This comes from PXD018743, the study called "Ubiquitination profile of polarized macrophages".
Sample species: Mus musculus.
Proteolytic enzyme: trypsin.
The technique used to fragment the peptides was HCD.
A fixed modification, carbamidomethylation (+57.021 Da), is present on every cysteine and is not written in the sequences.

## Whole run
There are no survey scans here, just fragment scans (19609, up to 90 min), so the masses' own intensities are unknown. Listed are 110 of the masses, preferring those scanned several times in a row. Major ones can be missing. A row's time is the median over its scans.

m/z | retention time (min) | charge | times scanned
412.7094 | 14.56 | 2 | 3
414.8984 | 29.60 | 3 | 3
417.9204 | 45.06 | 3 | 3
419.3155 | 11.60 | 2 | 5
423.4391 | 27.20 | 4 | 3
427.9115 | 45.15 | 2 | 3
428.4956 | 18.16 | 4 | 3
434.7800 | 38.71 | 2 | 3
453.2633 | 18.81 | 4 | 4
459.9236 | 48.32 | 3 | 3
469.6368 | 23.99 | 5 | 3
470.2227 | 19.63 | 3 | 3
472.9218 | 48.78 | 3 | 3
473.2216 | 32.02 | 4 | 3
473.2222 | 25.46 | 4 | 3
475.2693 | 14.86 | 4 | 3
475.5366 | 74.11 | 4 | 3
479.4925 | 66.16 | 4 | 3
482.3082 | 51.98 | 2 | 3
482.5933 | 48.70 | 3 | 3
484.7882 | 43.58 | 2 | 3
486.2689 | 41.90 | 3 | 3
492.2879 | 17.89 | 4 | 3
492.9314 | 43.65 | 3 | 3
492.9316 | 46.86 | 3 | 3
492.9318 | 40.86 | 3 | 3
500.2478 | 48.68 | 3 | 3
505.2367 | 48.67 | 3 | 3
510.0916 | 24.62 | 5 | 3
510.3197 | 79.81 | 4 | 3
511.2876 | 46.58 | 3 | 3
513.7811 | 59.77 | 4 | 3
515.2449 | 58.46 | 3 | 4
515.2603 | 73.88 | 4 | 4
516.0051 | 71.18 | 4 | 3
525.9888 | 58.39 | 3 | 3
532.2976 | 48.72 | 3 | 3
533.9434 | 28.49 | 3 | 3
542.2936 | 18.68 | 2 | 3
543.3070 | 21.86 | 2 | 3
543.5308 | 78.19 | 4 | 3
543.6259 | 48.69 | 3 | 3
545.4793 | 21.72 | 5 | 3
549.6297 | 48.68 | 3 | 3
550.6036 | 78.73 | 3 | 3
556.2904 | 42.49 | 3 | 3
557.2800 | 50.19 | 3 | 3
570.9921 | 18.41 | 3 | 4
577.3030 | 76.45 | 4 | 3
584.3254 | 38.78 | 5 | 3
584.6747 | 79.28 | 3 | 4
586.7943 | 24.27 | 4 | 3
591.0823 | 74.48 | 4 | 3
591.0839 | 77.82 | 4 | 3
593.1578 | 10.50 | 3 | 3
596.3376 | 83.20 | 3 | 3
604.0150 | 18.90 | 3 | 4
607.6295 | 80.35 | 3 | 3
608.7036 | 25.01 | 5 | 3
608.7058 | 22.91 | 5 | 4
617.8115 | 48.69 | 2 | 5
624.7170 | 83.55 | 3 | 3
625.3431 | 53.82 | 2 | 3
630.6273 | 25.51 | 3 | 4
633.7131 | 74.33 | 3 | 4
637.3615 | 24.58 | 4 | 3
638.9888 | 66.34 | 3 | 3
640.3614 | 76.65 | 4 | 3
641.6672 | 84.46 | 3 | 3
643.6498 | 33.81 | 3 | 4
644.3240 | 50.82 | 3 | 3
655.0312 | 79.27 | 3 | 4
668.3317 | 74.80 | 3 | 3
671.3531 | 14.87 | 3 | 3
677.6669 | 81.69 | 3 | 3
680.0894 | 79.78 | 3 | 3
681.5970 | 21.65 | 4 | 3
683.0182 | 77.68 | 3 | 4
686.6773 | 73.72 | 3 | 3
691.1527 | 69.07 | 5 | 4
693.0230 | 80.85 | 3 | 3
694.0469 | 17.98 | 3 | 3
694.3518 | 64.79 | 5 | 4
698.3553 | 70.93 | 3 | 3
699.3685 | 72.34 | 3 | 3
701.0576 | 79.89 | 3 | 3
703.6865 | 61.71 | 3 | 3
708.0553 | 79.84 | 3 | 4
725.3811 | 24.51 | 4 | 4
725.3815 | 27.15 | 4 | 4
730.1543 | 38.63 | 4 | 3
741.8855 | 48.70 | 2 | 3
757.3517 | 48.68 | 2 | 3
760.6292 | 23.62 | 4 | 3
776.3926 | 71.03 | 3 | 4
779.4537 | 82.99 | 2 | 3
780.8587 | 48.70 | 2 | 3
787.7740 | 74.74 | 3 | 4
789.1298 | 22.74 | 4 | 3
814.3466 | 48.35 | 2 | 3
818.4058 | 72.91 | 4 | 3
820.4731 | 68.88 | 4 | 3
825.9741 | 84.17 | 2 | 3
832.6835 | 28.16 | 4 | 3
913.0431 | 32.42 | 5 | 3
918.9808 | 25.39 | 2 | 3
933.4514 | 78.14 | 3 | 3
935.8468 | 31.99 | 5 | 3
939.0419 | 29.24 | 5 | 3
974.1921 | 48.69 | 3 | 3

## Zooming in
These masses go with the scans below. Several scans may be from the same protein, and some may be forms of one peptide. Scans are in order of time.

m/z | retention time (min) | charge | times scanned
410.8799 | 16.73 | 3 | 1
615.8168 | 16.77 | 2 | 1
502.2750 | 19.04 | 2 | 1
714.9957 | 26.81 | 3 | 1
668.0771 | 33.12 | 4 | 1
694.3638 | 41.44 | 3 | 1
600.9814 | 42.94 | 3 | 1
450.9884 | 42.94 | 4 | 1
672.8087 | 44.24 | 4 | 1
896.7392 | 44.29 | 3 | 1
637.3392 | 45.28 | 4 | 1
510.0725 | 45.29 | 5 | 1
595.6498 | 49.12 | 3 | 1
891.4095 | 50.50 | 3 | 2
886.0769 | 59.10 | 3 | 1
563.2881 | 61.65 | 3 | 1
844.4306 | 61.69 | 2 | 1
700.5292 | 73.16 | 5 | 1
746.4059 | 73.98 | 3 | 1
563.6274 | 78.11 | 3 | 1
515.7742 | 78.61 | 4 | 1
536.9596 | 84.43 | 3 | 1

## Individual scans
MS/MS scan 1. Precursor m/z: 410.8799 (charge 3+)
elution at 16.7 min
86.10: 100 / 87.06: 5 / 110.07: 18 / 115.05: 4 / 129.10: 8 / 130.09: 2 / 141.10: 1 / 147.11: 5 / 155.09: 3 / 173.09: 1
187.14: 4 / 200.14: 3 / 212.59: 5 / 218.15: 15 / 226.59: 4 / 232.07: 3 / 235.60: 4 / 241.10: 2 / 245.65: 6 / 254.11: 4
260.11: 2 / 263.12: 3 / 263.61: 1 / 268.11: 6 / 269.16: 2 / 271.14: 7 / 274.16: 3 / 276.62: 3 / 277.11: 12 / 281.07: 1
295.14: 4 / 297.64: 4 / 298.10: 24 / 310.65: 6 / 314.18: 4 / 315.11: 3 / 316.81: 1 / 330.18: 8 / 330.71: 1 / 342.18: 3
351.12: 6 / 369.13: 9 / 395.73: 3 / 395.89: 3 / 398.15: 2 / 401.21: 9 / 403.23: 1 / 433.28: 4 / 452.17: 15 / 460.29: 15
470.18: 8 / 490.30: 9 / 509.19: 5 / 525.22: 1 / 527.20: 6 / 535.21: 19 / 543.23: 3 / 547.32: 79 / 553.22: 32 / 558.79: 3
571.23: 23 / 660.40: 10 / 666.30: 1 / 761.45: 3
Fragment ions:
86.10: immonium L/I
547.32: y4
553.22: b5-H2O
298.10: b2
571.23: b5
110.07: immonium H
460.29: y3
452.17: b4-H2O
218.15: y2
277.11: b5-H2O 2+
660.40: y5
401.21: int SK(gg)A
369.13: b3
470.18: b4
330.18: int SK(gg)
129.10: y1-H2O
351.12: b3-H2O
147.11: y1
314.18: int K(gg)A
235.60: b4 2+
226.59: b4-H2O 2+
200.14: y2-H2O
761.45: y6
232.07: int CA
543.23: a5
274.16: y4 2+
130.09: y1-NH3
330.71: y5 2+
666.30: b6-H2O
173.09: int AT
Top candidate: HCATTISK(gg)AK [near certain, 99%]

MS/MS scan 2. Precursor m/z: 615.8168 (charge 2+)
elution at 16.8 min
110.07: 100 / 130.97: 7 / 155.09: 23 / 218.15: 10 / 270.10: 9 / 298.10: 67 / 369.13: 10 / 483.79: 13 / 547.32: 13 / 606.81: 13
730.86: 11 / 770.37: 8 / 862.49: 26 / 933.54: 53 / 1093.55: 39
The same neutral mass as scan 1, in a different charge state and at about the same time. Recurring here: scan 1's b2, b3, y2 and y4.
Fragment ions:
110.07: immonium H
298.10: b2
933.54: y8
1093.55: y9
862.49: y7
606.81: precursor-H2O 2+
547.32: y4
218.15: y2
369.13: b3
270.10: a2
Top candidate: HCATTISK(gg)AK [near certain, 98%]

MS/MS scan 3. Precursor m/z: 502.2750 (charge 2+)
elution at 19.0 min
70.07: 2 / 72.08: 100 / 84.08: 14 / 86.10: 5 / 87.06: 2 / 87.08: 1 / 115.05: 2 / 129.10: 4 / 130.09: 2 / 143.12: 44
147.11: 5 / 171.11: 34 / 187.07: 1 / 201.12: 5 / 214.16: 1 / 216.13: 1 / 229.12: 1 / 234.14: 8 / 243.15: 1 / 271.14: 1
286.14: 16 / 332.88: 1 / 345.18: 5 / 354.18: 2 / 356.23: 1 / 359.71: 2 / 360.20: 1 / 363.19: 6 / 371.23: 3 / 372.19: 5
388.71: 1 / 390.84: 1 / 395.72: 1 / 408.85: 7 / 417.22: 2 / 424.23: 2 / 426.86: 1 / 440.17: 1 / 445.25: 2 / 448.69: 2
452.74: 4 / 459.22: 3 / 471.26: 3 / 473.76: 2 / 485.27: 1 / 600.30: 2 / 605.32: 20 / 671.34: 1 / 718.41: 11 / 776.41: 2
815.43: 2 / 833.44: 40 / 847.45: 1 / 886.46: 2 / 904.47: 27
Fragment ions:
72.08: immonium V
143.12: a2
833.44: y6
171.11: b2
904.47: y7
605.32: y4
286.14: b3
84.08: immonium K-NH3
718.41: y5
234.14: y2
363.19: y3
372.19: int K(gg)E
201.12: int DI-CO
345.18: y3-H2O
86.10: immonium L/I
147.11: y1
452.74: y7 2+
129.10: y1-H2O
471.26: int DIK(gg)
459.22: int K(gg)ES
815.43: y6-H2O
130.09: y1-NH3
886.46: y7-H2O
359.71: y5 2+
600.30: int DIK(gg)E
417.22: y6 2+
354.18: int K(gg)E-H2O
187.07: int AD
485.27: int IK(gg)E
356.23: int IK(gg)
216.13: y2-H2O
229.12: int DI
Top candidate: VADIK(gg)ESK [near certain, 99%]

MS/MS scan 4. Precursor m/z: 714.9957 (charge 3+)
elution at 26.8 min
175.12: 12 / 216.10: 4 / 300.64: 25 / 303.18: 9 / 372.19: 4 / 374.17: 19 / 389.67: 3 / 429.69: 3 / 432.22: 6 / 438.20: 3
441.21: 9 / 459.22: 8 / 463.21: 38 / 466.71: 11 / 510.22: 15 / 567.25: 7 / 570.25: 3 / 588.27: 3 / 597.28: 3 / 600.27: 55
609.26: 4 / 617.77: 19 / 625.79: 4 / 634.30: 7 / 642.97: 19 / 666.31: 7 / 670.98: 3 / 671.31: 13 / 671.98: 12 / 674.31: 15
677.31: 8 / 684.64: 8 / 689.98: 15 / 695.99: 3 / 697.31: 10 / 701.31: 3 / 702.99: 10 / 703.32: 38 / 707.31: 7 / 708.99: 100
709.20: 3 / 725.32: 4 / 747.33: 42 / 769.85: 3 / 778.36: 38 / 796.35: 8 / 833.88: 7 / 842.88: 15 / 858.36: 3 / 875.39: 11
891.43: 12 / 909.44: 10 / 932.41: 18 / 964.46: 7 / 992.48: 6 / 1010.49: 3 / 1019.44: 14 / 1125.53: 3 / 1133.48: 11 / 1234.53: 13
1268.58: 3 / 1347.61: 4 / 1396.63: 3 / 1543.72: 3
Fragment ions:
708.99: precursor-H2O 3+
600.27: y4
747.33: y5
778.36: y13 2+
463.21: y3
300.64: y4 2+
642.97: y15 3+
374.17: y5 2+
617.77: y10 2+
932.41: y7
674.31: y11 2+
842.88: y14 2+
510.22: y8 2+
1019.44: y8
1234.53: y10
891.43: b7-H2O
175.12: y1
671.98: y16 3+
875.39: y6
466.71: y7 2+
1133.48: y9
909.44: b7
303.18: y2
441.21: b3-H2O
459.22: b3
796.35: b6
567.25: y9 2+
707.31: b5-H2O
833.88: y14-H2O 2+
992.48: b8-H2O
216.10: int TN
372.19: int K(gg)E
609.26: y10-NH3 2+
725.32: b5
1347.61: y11
625.79: b11-H2O 2+
597.28: b10-H2O 2+
429.69: y6-NH3 2+
570.25: b4-H2O
588.27: b4
1543.72: b13
389.67: b6-H2O 2+
769.85: y13-NH3 2+
1396.63: b12
438.20: y6 2+
1010.49: b8
1268.58: b11
858.36: y6-NH3
701.31: y12-NH3 2+
Top candidate: ESK(gg)EHAITNSGQFHCQR [near certain, 99%]

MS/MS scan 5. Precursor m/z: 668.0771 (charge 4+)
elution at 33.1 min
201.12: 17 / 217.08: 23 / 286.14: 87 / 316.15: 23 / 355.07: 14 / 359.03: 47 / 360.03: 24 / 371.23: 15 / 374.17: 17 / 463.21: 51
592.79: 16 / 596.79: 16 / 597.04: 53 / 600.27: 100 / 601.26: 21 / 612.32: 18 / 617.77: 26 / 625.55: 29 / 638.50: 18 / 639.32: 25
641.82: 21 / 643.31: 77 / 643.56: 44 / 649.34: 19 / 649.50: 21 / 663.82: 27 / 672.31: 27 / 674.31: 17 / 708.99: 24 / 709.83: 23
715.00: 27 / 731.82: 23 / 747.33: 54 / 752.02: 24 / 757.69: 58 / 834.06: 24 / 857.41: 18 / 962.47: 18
Fragment ions:
600.27: y4
286.14: b3
643.31: y21 4+
757.69: y18 3+
747.33: y5
463.21: y3
643.56: y21 4+ isotope
625.55: y20 4+
663.82: precursor-NH3 4+
617.77: y10 2+
217.08: int ES
709.83: y12 2+
857.41: y21 3+
374.17: y5 2+
674.31: y11 2+
596.79: y19 4+
Top candidate: VADIK(gg)ESKEHAITNSGQFHCQR [toss-up, 45%]; or VADIKESK(gg)EHAITNSGQFHCQR [toss-up, 45%]

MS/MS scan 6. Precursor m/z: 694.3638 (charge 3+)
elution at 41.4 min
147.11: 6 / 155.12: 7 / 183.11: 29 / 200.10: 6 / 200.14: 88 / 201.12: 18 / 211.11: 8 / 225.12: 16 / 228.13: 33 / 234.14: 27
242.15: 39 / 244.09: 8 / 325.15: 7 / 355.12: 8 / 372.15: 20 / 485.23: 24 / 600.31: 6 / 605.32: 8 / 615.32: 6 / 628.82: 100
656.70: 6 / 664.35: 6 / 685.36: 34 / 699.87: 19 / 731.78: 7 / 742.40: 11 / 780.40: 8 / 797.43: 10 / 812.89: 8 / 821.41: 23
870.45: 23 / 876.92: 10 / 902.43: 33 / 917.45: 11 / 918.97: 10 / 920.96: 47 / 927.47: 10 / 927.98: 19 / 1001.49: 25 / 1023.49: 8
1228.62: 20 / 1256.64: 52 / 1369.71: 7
Fragment ions:
628.82: y10 2+
200.14: a2
1256.64: y10
242.15: int QL
685.36: y11 2+
228.13: b2
183.11: int IS-H2O
234.14: y2
485.23: int LNEQ
870.45: y14 2+
372.15: int NEQ
927.98: y15 2+ isotope
201.12: int IS
917.45: y8
918.97: y15-NH3 2+
797.43: y13-NH3 2+
927.47: y15 2+
244.09: int NE
780.40: y7
211.11: b2-NH3
1369.71: y11
325.15: b3-NH3
147.11: y1
Top candidate: NLNEQLLPK(gg)HCATTISK [near certain, 99%]

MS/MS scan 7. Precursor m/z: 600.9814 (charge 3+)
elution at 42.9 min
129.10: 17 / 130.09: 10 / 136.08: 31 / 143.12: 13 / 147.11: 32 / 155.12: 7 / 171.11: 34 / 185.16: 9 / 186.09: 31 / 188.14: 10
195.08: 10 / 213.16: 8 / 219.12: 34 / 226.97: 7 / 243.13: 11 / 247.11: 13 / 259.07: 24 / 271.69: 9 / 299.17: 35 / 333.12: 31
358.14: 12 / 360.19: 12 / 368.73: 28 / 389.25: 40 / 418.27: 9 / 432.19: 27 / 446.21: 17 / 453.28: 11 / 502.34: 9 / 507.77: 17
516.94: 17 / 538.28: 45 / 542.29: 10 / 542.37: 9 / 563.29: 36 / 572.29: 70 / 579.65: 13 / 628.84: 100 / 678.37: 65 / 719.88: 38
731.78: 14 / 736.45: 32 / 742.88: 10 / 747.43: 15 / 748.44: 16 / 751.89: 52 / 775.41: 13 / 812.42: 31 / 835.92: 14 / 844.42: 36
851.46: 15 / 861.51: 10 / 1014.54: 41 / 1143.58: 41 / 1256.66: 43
Fragment ions:
628.84: y9 2+
572.29: y8 2+
678.37: y10 2+
751.89: y11 2+
1256.66: y9
1014.54: y7
1143.58: y8
389.25: y2
719.88: y11-CH4SO 2+
844.42: y13 2+
563.29: y8-H2O 2+
299.17: b3
219.12: int M(ox)V-CO
171.11: b2
736.45: y5
147.11: y1
186.09: int GQ
333.12: int GQM(ox)
136.08: immonium Y
812.42: y13-CH4SO 2+
368.73: y5 2+
432.19: int GQM(ox)V
446.21: b4
129.10: y1-H2O
507.77: y7 2+
851.46: y6
835.92: y13-NH3 2+
579.65: precursor-CH4SO 3+
247.11: int M(ox)V
143.12: a2
360.19: int M(ox)VL
453.28: int PLK(gg)
243.13: int LE
130.09: y1-NH3
742.88: y11-H2O 2+
502.34: y3
185.16: int VL-CO
213.16: int VL
Top candidate: LGQM(ox)VLEYDHPLK(gg)K [near certain, 99%]

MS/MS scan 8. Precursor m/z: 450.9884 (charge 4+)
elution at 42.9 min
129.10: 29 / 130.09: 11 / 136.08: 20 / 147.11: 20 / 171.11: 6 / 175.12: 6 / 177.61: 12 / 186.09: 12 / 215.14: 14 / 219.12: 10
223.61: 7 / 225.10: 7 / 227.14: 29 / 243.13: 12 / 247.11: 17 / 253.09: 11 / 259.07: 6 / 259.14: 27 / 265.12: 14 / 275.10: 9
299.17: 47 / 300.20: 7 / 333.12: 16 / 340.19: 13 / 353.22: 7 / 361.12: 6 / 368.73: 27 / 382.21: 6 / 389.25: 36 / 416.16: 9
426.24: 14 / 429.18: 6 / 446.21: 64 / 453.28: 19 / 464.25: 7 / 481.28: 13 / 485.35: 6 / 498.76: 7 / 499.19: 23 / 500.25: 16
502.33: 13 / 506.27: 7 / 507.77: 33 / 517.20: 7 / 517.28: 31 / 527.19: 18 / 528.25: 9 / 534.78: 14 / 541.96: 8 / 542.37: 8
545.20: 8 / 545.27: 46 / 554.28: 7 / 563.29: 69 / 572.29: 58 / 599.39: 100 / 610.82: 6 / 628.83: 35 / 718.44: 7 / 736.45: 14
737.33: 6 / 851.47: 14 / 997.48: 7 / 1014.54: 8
The same neutral mass as scan 7, in a different charge state and at about the same time. The peaks in common include scan 7's y3, y5, y5 2+, y6, y7, y7 2+, y8 2+ and y9 2+.
Fragment ions:
599.39: y4
563.29: y13 3+
446.21: b4
572.29: y8 2+
299.17: b3
545.27: b5
389.25: y2
628.83: y9 2+
507.77: y7 2+
517.28: a5
129.10: y1-H2O
368.73: y5 2+
147.11: y1
136.08: immonium Y
453.28: int PLK(gg)
333.12: int GQM(ox)
426.24: y6 2+
215.14: int LE-CO
736.45: y5
851.47: y6
481.28: b5-CH4SO
502.33: y3
243.13: int LE
186.09: int GQ
253.09: int DH
130.09: y1-NH3
528.25: b5-NH3
416.16: int YDH
545.20: int EYDH
1014.54: y7
300.20: y4 2+
225.10: int DH-CO
498.76: y7-H2O 2+
429.18: b4-NH3
171.11: b2
382.21: b4-CH4SO
Top candidate: LGQM(ox)VLEYDHPLK(gg)K [near certain, 99%]

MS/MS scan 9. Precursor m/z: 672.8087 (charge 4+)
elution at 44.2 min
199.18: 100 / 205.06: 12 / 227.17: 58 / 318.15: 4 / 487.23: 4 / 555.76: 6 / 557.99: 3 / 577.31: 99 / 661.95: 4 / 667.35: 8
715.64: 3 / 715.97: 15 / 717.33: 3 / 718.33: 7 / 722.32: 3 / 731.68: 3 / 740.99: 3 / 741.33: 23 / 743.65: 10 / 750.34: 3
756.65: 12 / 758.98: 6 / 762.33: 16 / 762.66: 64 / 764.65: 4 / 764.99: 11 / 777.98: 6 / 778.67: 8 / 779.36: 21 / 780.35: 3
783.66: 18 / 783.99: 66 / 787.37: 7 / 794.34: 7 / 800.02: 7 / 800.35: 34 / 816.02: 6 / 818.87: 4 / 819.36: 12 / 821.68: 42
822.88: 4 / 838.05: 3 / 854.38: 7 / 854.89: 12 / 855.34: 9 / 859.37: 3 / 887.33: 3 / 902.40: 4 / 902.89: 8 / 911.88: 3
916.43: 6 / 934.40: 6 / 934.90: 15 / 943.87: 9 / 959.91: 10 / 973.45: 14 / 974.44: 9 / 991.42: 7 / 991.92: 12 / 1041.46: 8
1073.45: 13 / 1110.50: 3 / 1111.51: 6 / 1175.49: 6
Fragment ions:
199.18: a2
577.31: y5
227.17: b2
741.33: y13-H2O 2+
779.36: y7
783.66: y20 3+
973.45: y9
205.06: int GM(ox)
991.92: y17 2+ isotope
854.89: y15 2+ isotope
718.33: y13-CH4SO 2+
854.38: y15 2+
991.42: y17 2+
934.40: y16 2+
555.76: y10 2+
916.43: y8
318.15: int IGM(ox)
818.87: y14 2+
902.40: y16-CH4SO 2+
764.65: y19 3+
487.23: y9 2+
750.34: y13 2+
1110.50: y10
715.64: y18 3+
Top candidate: ILIGM(ox)YNCAHEM(ox)LHGHSDPSFAR [near certain, 99%]

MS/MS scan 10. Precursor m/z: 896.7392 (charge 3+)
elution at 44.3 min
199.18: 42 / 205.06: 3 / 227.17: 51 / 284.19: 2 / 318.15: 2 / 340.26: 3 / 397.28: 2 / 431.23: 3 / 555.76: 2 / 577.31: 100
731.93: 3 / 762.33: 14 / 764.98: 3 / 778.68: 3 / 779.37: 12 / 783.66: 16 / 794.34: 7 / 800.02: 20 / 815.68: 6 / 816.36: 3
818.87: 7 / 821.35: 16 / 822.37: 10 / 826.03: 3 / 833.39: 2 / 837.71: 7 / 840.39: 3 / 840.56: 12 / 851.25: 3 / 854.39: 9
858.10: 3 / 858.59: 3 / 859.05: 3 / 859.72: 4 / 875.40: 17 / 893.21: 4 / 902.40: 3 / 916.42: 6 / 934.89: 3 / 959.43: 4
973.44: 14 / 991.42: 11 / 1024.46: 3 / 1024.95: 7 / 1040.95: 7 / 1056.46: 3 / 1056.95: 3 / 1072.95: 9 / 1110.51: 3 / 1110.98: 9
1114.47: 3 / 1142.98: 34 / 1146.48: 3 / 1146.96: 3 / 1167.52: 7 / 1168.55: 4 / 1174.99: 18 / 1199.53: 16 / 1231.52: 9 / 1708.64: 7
The same neutral mass as scan 9, in a different charge state and at about the same time. The peaks in common include scan 9's y8, y9, y10, y10 2+, y14 2+, y15 2+, y17 2+ and y20 3+.
Fragment ions:
577.31: y5
227.17: b2
199.18: a2
1142.98: y20-CH4SO 2+
1174.99: y20 2+
875.40: precursor-CH4SO 3+
783.66: y20 3+
821.35: y21 3+
973.44: y9
779.37: y7
991.42: y17 2+
1072.95: y18 2+
854.39: y15 2+
1231.52: y21 2+
1040.95: y18-CH4SO 2+
818.87: y14 2+
916.42: y8
959.43: y17-CH4SO 2+
1110.51: y10
859.05: y22 3+
340.26: b3
1114.47: y19-CH4SO 2+
1056.46: b18 2+
1146.48: y19 2+
431.23: int LIGM(ox)
205.06: int GM(ox)
318.15: int IGM(ox)
555.76: y10 2+
397.28: b4
284.19: int LIG
Top candidate: ILIGM(ox)YNCAHEM(ox)LHGHSDPSFAR [near certain, 99%]

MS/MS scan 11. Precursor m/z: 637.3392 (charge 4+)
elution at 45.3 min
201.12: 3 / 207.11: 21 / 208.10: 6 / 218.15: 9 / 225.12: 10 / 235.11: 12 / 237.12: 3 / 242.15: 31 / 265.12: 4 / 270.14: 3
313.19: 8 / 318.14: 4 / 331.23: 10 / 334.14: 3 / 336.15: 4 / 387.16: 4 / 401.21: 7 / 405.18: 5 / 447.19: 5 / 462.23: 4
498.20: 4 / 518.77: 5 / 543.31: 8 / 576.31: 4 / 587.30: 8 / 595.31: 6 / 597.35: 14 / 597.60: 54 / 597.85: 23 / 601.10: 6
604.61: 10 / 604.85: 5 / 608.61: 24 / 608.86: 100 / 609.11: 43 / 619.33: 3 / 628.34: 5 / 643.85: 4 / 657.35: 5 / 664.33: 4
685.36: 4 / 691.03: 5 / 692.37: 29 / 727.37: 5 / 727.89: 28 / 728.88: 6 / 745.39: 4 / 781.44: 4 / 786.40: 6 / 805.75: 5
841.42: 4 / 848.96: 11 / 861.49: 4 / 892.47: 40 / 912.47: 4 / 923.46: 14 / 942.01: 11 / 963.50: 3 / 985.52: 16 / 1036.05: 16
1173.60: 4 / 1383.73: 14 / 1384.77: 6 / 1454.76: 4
Fragment ions:
892.47: y15 2+
242.15: b2
692.37: y12 2+
727.89: y13 2+
207.11: int AY-CO
985.52: y17 2+
1036.05: y18 2+
923.46: y8
1383.73: y12
235.11: int AY
942.01: y16 2+
848.96: y14 2+
225.12: b2-NH3
331.23: y3
218.15: y2
587.30: y10 2+
313.19: b3
543.31: y5
401.21: int SK(gg)A
786.40: y7
595.31: y15 3+
628.34: y16 3+
691.03: y18 3+
657.35: y6
518.77: y9 2+
265.12: int YT
462.23: y8 2+
336.15: int AYT
745.39: y19 3+
1173.60: y10
318.14: int AYT-H2O
664.33: b6
1454.76: y13
643.85: y11 2+
201.12: y2-NH3
237.12: int YT-CO
Top candidate: LQAYTSVSK(gg)APLHLHENPDLAK [near certain, 99%]

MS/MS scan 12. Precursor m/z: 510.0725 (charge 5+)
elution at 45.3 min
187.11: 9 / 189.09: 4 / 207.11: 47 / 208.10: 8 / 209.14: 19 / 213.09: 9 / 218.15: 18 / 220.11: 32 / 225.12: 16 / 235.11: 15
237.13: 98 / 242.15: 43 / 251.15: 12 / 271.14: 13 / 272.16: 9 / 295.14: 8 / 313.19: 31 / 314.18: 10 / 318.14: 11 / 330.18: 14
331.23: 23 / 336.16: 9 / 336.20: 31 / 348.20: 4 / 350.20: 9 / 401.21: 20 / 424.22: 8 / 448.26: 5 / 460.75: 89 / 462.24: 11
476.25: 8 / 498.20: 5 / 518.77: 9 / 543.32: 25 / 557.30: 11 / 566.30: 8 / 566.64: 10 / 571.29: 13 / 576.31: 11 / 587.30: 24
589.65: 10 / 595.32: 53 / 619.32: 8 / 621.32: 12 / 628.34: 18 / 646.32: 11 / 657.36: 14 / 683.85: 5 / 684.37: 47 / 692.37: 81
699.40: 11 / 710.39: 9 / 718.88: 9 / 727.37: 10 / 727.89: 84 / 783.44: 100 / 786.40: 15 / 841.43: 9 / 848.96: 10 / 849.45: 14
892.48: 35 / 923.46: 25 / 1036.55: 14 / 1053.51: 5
The same neutral mass as scan 11, at another charge and at about the same time. Shared peaks include scan 11's y9 2+, y10 2+, y12 2+, y13 2+, y14 2+, y15 2+, y15 3+ and y16 3+.
Fragment ions:
727.89: y13 2+
692.37: y12 2+
595.32: y15 3+
207.11: int AY-CO
242.15: b2
892.48: y15 2+
313.19: b3
923.46: y8
543.32: y5
587.30: y10 2+
331.23: y3
401.21: int SK(gg)A
628.34: y16 3+
218.15: y2
225.12: b2-NH3
235.11: int AY
786.40: y7
849.45: precursor 3+
657.36: y6
1036.55: y9
330.18: int SK(gg)
251.15: int LH
462.24: y8 2+
646.32: b6-H2O
318.14: int AYT-H2O
566.64: y14 3+ isotope
314.18: int K(gg)A
848.96: y14 2+
187.11: int SV
718.88: y13-H2O 2+
272.16: y5 2+
518.77: y9 2+
336.16: int AYT
213.09: int PD
566.30: y14 3+
476.25: b4
448.26: a4
683.85: y12-NH3 2+
348.20: int PLH
189.09: int TS
Top candidate: LQAYTSVSK(gg)APLHLHENPDLAK [near certain, 99%]

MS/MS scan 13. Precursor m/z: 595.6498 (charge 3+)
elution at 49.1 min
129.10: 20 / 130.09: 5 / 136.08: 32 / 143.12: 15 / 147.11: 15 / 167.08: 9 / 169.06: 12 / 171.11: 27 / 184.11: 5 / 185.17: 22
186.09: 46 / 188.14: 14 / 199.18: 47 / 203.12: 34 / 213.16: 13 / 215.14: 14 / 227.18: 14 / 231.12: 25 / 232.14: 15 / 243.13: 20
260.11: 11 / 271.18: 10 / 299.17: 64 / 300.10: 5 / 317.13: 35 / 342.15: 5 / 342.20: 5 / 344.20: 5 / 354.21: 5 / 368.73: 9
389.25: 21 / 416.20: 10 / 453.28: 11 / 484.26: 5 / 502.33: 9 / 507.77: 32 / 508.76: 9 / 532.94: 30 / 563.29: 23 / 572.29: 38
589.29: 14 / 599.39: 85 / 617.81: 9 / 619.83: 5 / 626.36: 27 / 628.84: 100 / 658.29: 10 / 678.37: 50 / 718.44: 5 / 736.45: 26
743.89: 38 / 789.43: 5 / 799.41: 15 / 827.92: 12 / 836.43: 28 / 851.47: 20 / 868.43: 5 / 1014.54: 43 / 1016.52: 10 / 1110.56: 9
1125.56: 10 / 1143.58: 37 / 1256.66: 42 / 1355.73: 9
Compared with scan 7, the neutral mass is about 15.99 Da lighter. Recurring here: scan 7's y6, y7, y7 2+, y8, y8 2+, y9, y9 2+ and y10 2+. Moved by the same mass, divided by the ion's charge: that scan's y11 2+ to 743.89, y13 2+ to 836.43.
Fragment ions:
628.84: y9 2+
599.39: y4
299.17: b3
678.37: y10 2+
186.09: int GQ
1014.54: y7
1256.66: y9
743.89: y11 2+
572.29: y8 2+
1143.58: y8
317.13: int GQM
203.12: int MV-CO
136.08: immonium Y
507.77: y7 2+
836.43: y13 2+
171.11: b2
736.45: y5
231.12: int MV
563.29: y8-H2O 2+
185.17: int VL-CO
389.25: y2
851.47: y6
129.10: y1-H2O
243.13: int LE
143.12: a2
147.11: y1
799.41: y12-NH3 2+
215.14: int LE-CO
213.16: int VL
827.92: y13-NH3 2+
453.28: int PLK(gg)
260.11: int QM
416.20: int GQMV
1125.56: y8-H2O
271.18: a3
368.73: y5 2+
502.33: y3
1355.73: y10
344.20: int MVL
130.09: y1-NH3
342.20: int VLE
619.83: y9-H2O 2+
Top candidate: LGQMVLEYDHPLK(gg)K [near certain, 99%]

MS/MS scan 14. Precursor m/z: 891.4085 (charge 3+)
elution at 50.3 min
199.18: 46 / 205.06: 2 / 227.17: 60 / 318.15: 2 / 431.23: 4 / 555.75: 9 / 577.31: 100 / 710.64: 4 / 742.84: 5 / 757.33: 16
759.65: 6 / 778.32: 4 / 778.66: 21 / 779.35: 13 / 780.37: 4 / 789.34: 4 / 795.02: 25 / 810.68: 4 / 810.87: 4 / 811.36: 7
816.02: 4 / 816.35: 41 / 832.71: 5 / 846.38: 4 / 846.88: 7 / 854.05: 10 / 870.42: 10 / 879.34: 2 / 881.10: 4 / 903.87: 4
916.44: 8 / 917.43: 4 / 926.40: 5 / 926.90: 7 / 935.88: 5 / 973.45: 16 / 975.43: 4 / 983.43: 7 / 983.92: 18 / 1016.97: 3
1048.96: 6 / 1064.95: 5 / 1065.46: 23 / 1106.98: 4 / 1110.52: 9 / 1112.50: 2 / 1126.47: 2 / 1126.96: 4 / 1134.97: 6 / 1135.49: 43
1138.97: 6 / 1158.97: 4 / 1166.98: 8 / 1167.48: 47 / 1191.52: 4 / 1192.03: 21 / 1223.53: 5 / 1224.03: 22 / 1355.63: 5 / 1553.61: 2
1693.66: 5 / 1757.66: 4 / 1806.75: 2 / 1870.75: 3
Compared with scan 10, this peptide measures about 15.99 Da lighter. The peaks in common include that scan's b2, y5, y8, y9, y10 and y10 2+. Shifted by that mass, divided by the ion's charge: that scan's y14 2+ to 810.87, y15 2+ to 846.38, y17 2+ to 983.43, y18 2+ to 1064.95, y20 2+ to 1166.98.
Fragment ions:
577.31: y5
227.17: b2
199.18: a2
973.45: y9
1110.52: y10
555.75: y10 2+
916.44: y8
1166.98: y20 2+
983.43: y17 2+
811.36: y14 2+ isotope
846.88: y15 2+ isotope
926.90: y16 2+ isotope
1064.95: y18 2+
926.40: y16 2+
1223.53: y21 2+
778.32: y20 3+
816.02: y21 3+
846.38: y15 2+
1191.52: y21-CH4SO 2+
431.23: int LIGM(ox)
810.87: y14 2+
318.15: int IGM(ox)
Top candidate: ILIGM(ox)YNCAHEMLHGHSDPSFAR [near certain, 99%]

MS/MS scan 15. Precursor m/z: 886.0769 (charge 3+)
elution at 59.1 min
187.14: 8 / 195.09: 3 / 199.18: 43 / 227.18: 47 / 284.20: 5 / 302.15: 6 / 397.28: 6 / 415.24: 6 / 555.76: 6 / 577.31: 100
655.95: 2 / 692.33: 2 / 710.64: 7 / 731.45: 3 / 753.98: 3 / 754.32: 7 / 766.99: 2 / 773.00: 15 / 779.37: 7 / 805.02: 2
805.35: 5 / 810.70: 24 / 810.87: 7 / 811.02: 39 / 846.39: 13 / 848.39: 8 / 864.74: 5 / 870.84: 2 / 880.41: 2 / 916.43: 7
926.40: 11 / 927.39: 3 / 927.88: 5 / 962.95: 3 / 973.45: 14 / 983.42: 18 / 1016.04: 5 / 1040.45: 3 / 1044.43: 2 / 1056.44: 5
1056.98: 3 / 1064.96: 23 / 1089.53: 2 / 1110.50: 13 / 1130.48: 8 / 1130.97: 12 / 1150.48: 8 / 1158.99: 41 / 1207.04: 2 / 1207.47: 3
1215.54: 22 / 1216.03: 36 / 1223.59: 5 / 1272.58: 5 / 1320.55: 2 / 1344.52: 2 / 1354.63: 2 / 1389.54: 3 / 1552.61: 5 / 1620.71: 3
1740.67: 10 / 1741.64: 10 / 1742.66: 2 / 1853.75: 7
Against scan 14, the neutral mass is about 15.99 Da lighter. Recurring here: scan 14's y9, y10, y10 2+, y14 2+, y15 2+, y16 2+, y17 2+ and y18 2+. Moved by the same mass, divided by the ion's charge: scan 14's y20 2+ to 1158.99, y20 3+ to 773.00, y21 2+ to 1215.54.
Fragment ions:
577.31: y5
227.18: b2
199.18: a2
1158.99: y20 2+
1216.03: y21 2+ isotope
1064.96: y18 2+
1215.54: y21 2+
983.42: y17 2+
773.00: y20 3+
973.45: y9
1110.50: y10
846.39: y15 2+
1130.97: y19 2+ isotope
926.40: y16 2+
848.39: y22 3+
1150.48: y20-NH3 2+
1130.48: y19 2+
916.43: y8
810.87: y14 2+
779.37: y7
555.76: y10 2+
397.28: b4
302.15: int IGM
415.24: int LIGM
1223.59: y11
1056.44: y18-NH3 2+
284.20: int LIG
195.09: int HG
1040.45: b18 2+
1354.63: y12
880.41: precursor-NH3 3+
692.33: y6
Top candidate: ILIGMYNCAHEMLHGHSDPSFAR [near certain, 99%]

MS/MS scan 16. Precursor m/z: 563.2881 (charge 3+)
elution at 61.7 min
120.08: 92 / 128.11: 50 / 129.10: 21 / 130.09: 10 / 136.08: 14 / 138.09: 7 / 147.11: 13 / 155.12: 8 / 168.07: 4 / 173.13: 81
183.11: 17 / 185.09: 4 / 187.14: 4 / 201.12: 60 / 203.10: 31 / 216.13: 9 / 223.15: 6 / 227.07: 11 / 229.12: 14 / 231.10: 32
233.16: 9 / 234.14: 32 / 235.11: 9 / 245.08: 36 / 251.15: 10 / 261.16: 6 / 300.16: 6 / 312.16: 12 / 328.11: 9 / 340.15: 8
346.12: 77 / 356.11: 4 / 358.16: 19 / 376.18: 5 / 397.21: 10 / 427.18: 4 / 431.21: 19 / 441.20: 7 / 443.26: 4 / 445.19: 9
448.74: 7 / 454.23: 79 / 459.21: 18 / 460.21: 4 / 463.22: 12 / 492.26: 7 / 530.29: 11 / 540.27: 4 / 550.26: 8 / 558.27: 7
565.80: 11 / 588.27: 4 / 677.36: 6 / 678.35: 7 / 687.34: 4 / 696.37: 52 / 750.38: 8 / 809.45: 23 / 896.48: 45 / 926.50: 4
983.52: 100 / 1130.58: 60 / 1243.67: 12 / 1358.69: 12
Fragment ions:
983.52: y8
120.08: immonium F
173.13: a2
454.23: y4
346.12: int TED
201.12: b2
1130.58: y9
696.37: y5
896.48: y7
245.08: int ED
231.10: int TE
234.14: y2
203.10: int TE-CO
809.45: y6
129.10: y1-H2O
358.16: int EDL
459.21: int TEDL
183.11: b2-H2O
136.08: immonium Y
229.12: int DL
147.11: y1
1243.67: y10
1358.69: y11
312.16: b3-H2O
227.07: int ED-H2O
565.80: y9 2+
397.21: y3
130.09: y1-NH3
445.19: b4
216.13: y2-H2O
233.16: int LF-CO
235.11: int FS
328.11: int TED-H2O
340.15: int EDL-H2O
678.35: y5-H2O
558.27: b5
448.74: y7 2+
492.26: y8 2+
261.16: int LF
300.16: int K(gg)G
376.18: int DLF
687.34: b6-H2O
443.26: int SLK(gg)
540.27: b5-H2O
427.18: b4-H2O
Top candidate: VTEDLFSSLK(gg)GYSK [near certain, 99%]

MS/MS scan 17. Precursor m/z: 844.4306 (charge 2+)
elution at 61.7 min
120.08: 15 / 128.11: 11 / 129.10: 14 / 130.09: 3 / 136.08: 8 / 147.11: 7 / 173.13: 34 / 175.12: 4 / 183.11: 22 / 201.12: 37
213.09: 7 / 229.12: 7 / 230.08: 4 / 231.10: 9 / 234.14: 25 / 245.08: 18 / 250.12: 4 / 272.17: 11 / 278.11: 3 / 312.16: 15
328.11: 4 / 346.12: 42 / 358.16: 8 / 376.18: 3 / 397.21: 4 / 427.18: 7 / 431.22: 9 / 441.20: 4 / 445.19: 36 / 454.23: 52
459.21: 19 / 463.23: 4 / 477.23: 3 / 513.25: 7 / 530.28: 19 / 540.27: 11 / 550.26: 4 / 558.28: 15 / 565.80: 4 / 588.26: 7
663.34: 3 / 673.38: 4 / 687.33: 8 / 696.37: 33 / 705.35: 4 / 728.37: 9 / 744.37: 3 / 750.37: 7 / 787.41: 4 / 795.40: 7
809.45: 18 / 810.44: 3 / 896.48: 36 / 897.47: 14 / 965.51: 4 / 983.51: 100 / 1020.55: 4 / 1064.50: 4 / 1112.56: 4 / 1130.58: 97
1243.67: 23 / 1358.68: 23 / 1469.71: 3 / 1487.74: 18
The same neutral mass as scan 16, in a different charge state and at about the same time. Shared peaks include that scan's y5, y6, y7, y8, y9, y9 2+, y10 and y11.
Fragment ions:
983.51: y8
1130.58: y9
454.23: y4
346.12: int TED
201.12: b2
896.48: y7
445.19: b4
173.13: a2
696.37: y5
234.14: y2
1358.68: y11
1243.67: y10
183.11: b2-H2O
459.21: int TEDL
530.28: a5
809.45: y6
245.08: int ED
1487.74: y12
558.28: b5
120.08: immonium F
312.16: b3-H2O
129.10: y1-H2O
540.27: b5-H2O
231.10: int TE
687.33: b6-H2O
136.08: immonium Y
358.16: int EDL
427.18: b4-H2O
147.11: y1
213.09: int TE-H2O
229.12: int DL
1112.56: y9-H2O
965.51: y8-H2O
705.35: b6
565.80: y9 2+
463.23: int K(gg)GY
397.21: y3
328.11: int TED-H2O
550.26: int K(gg)GYS
744.37: y12 2+
130.09: y1-NH3
1469.71: y12-H2O
376.18: int DLF
Top candidate: VTEDLFSSLK(gg)GYSK [near certain, 99%]

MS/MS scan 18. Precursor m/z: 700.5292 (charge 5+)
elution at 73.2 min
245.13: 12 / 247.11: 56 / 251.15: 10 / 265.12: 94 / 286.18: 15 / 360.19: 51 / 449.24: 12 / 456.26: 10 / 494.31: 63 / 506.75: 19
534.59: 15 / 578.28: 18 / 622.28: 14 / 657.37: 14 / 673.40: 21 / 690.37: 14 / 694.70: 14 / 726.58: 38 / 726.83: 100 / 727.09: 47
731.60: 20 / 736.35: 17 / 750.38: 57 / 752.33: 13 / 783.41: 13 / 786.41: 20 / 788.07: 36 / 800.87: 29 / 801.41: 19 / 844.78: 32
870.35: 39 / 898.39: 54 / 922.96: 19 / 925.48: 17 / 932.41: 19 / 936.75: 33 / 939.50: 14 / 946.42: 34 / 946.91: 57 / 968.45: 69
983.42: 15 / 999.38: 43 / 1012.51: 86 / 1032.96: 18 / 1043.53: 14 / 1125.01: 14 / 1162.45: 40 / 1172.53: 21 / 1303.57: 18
Fragment ions:
265.12: b2
1012.51: y8
968.45: y23 3+
494.31: y4
247.11: b2-H2O
898.39: y21 3+
360.19: b3-H2O
1172.53: y9
786.41: y6
506.75: y8 2+
1032.96: y16 2+
1303.57: y10
286.18: int TIA
983.42: y15 2+
657.37: y5
449.24: b4
245.13: int FP
251.15: int HL
Top candidate: YTIAFPLICAHFVHCVHEMCPEEYPHLK [very likely, 90%]

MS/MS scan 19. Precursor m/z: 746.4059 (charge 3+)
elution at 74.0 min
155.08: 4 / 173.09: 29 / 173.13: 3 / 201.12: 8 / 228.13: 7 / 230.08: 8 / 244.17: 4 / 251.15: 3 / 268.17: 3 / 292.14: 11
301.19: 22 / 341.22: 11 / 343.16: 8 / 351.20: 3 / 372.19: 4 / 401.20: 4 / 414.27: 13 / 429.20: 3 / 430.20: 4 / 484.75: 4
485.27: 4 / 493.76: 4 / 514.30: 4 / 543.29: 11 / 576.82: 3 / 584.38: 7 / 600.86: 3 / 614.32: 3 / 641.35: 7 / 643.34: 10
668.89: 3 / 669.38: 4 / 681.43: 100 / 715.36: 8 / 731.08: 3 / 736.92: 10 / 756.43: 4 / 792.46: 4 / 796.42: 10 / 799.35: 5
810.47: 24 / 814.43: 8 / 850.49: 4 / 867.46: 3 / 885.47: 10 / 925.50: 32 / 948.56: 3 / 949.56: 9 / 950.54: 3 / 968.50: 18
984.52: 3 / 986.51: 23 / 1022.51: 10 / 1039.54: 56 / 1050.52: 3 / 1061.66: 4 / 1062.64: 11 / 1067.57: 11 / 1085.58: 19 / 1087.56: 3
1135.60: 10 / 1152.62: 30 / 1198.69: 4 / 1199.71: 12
Fragment ions:
681.43: y7
1039.54: y10
925.50: y9
1152.62: y11
173.09: b2
810.47: y8
986.51: b8
301.19: y3
1085.58: b9
968.50: b8-H2O
414.27: y4
1067.57: b9-H2O
341.22: y7 2+
543.29: b9 2+
885.47: b7
1022.51: y10-NH3
1135.60: y11-NH3
643.34: b5
201.12: int TV
343.16: int LND
230.08: int ND
228.13: int LN
584.38: y6
484.75: b8-H2O 2+
155.08: b2-H2O
792.46: y8-H2O
756.43: b6
514.30: b4
372.19: int K(gg)E
244.17: y2
493.76: b8 2+
576.82: y11 2+
173.13: int TV-CO
867.46: b7-H2O
268.17: int PGL
614.32: int K(gg)ELE
Top candidate: TAVK(gg)ELETVLNDEPGLLGPK [near certain, 99%]

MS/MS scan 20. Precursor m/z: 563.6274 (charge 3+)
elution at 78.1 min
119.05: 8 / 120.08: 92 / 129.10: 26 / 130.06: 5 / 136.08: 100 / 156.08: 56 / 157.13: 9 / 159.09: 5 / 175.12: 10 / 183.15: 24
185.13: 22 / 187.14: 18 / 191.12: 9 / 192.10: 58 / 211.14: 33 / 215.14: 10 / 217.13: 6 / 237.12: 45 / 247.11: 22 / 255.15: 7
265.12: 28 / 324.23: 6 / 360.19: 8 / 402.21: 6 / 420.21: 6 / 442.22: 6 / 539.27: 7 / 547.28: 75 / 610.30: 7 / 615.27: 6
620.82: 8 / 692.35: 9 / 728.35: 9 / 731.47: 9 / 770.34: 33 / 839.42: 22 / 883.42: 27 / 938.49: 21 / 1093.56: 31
Fragment ions:
136.08: immonium Y
120.08: immonium F
547.28: y9 2+
156.08: y1
237.12: a2
770.34: y6
211.14: int PL
1093.56: y9
265.12: b2
883.42: y7
183.15: int PL-CO
247.11: b2-H2O
185.13: int IA
187.14: int TI-CO
215.14: int TI
157.13: int IA-CO
620.82: y10 2+
360.19: b3-H2O
610.30: y5
539.27: y4
255.15: y2
402.21: y3
324.23: int PLI
442.22: y7 2+
Top candidate: YTIAFPLICAHFVH [near certain, 99%]

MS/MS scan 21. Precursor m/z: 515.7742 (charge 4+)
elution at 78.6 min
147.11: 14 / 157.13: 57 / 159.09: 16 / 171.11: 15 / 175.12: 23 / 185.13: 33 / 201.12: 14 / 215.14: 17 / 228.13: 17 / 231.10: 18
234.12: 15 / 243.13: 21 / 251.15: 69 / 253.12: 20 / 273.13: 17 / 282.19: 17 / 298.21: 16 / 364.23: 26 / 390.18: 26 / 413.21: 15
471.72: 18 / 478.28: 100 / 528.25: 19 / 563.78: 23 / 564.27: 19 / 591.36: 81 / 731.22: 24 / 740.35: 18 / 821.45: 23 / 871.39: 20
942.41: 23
Fragment ions:
478.28: b4
591.36: b5
251.15: b2
157.13: int LA-CO
185.13: int LA
364.23: b3
390.18: y3
942.41: y8
563.78: y10 2+
821.45: b7
243.13: int EL
253.12: y2
871.39: y7
528.25: y9 2+
740.35: y6
471.72: y8 2+
231.10: int TE
215.14: int LT
228.13: int LN
298.21: int LAL
Top candidate: LHLNLTELALAMNHVHSF [near certain, 99%]

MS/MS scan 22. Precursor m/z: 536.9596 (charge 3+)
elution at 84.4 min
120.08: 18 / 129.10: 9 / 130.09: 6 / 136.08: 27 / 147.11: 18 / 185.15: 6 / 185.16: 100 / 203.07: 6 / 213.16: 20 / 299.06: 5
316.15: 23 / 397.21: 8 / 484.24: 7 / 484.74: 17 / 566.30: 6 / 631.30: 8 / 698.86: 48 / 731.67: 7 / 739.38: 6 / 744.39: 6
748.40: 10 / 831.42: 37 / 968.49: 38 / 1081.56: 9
Fragment ions: none made
Top candidate: unassigned

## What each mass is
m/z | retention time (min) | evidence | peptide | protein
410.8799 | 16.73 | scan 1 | HCATTISK(gg)AK | Nckap1l
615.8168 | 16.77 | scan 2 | HCATTISK(gg)AK | Nckap1l
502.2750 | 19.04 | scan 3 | VADIK(gg)ESK | Nckap1l
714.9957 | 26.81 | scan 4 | ESK(gg)EHAITNSGQFHCQR | Nckap1l
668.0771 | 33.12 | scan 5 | VADIK(gg)ESKEHAITNSGQFHCQR (site uncertain) | Nckap1l
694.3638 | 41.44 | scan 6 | NLNEQLLPK(gg)HCATTISK | Nckap1l
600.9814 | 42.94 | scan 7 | LGQM(ox)VLEYDHPLK(gg)K | Nckap1l
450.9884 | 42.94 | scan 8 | LGQM(ox)VLEYDHPLK(gg)K | Nckap1l
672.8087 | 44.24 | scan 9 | ILIGM(ox)YNCAHEM(ox)LHGHSDPSFAR | Nckap1l
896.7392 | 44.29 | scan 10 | ILIGM(ox)YNCAHEM(ox)LHGHSDPSFAR | Nckap1l
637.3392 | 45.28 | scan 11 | LQAYTSVSK(gg)APLHLHENPDLAK | Nckap1l
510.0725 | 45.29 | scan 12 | LQAYTSVSK(gg)APLHLHENPDLAK | Nckap1l
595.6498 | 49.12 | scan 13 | LGQMVLEYDHPLK(gg)K | Nckap1l
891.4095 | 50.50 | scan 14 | ILIGM(ox)YNCAHEMLHGHSDPSFAR | Nckap1l
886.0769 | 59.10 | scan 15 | ILIGMYNCAHEMLHGHSDPSFAR | Nckap1l
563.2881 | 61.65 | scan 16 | VTEDLFSSLK(gg)GYSK | Nckap1l
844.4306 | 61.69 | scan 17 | VTEDLFSSLK(gg)GYSK | Nckap1l
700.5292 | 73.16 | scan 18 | YTIAFPLICAHFVHCVHEMCPEEYPHLK | Nckap1l
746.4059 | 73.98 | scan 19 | TAVK(gg)ELETVLNDEPGLLGPK | Nckap1l
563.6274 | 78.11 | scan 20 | YTIAFPLICAHFVH | Nckap1l
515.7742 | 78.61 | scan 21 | LHLNLTELALAMNHVHSF | Nckap1l
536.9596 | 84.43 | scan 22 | unknown | -

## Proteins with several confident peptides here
- Scans 1, 2, 3, 4, 5, 6, 7, 8, 9, 10, 11, 12, 13, 14, 15, 16, 17, 18, 19, 20 and 21: 13 peptides of Nck-associated protein 1-like (Nckap1l, Q8K1X4). These scans cover residues 153-189, 304-317, 319-340, 346-365, 492-513, 564-591, 622-640 and 679-696 of its 1134 residues.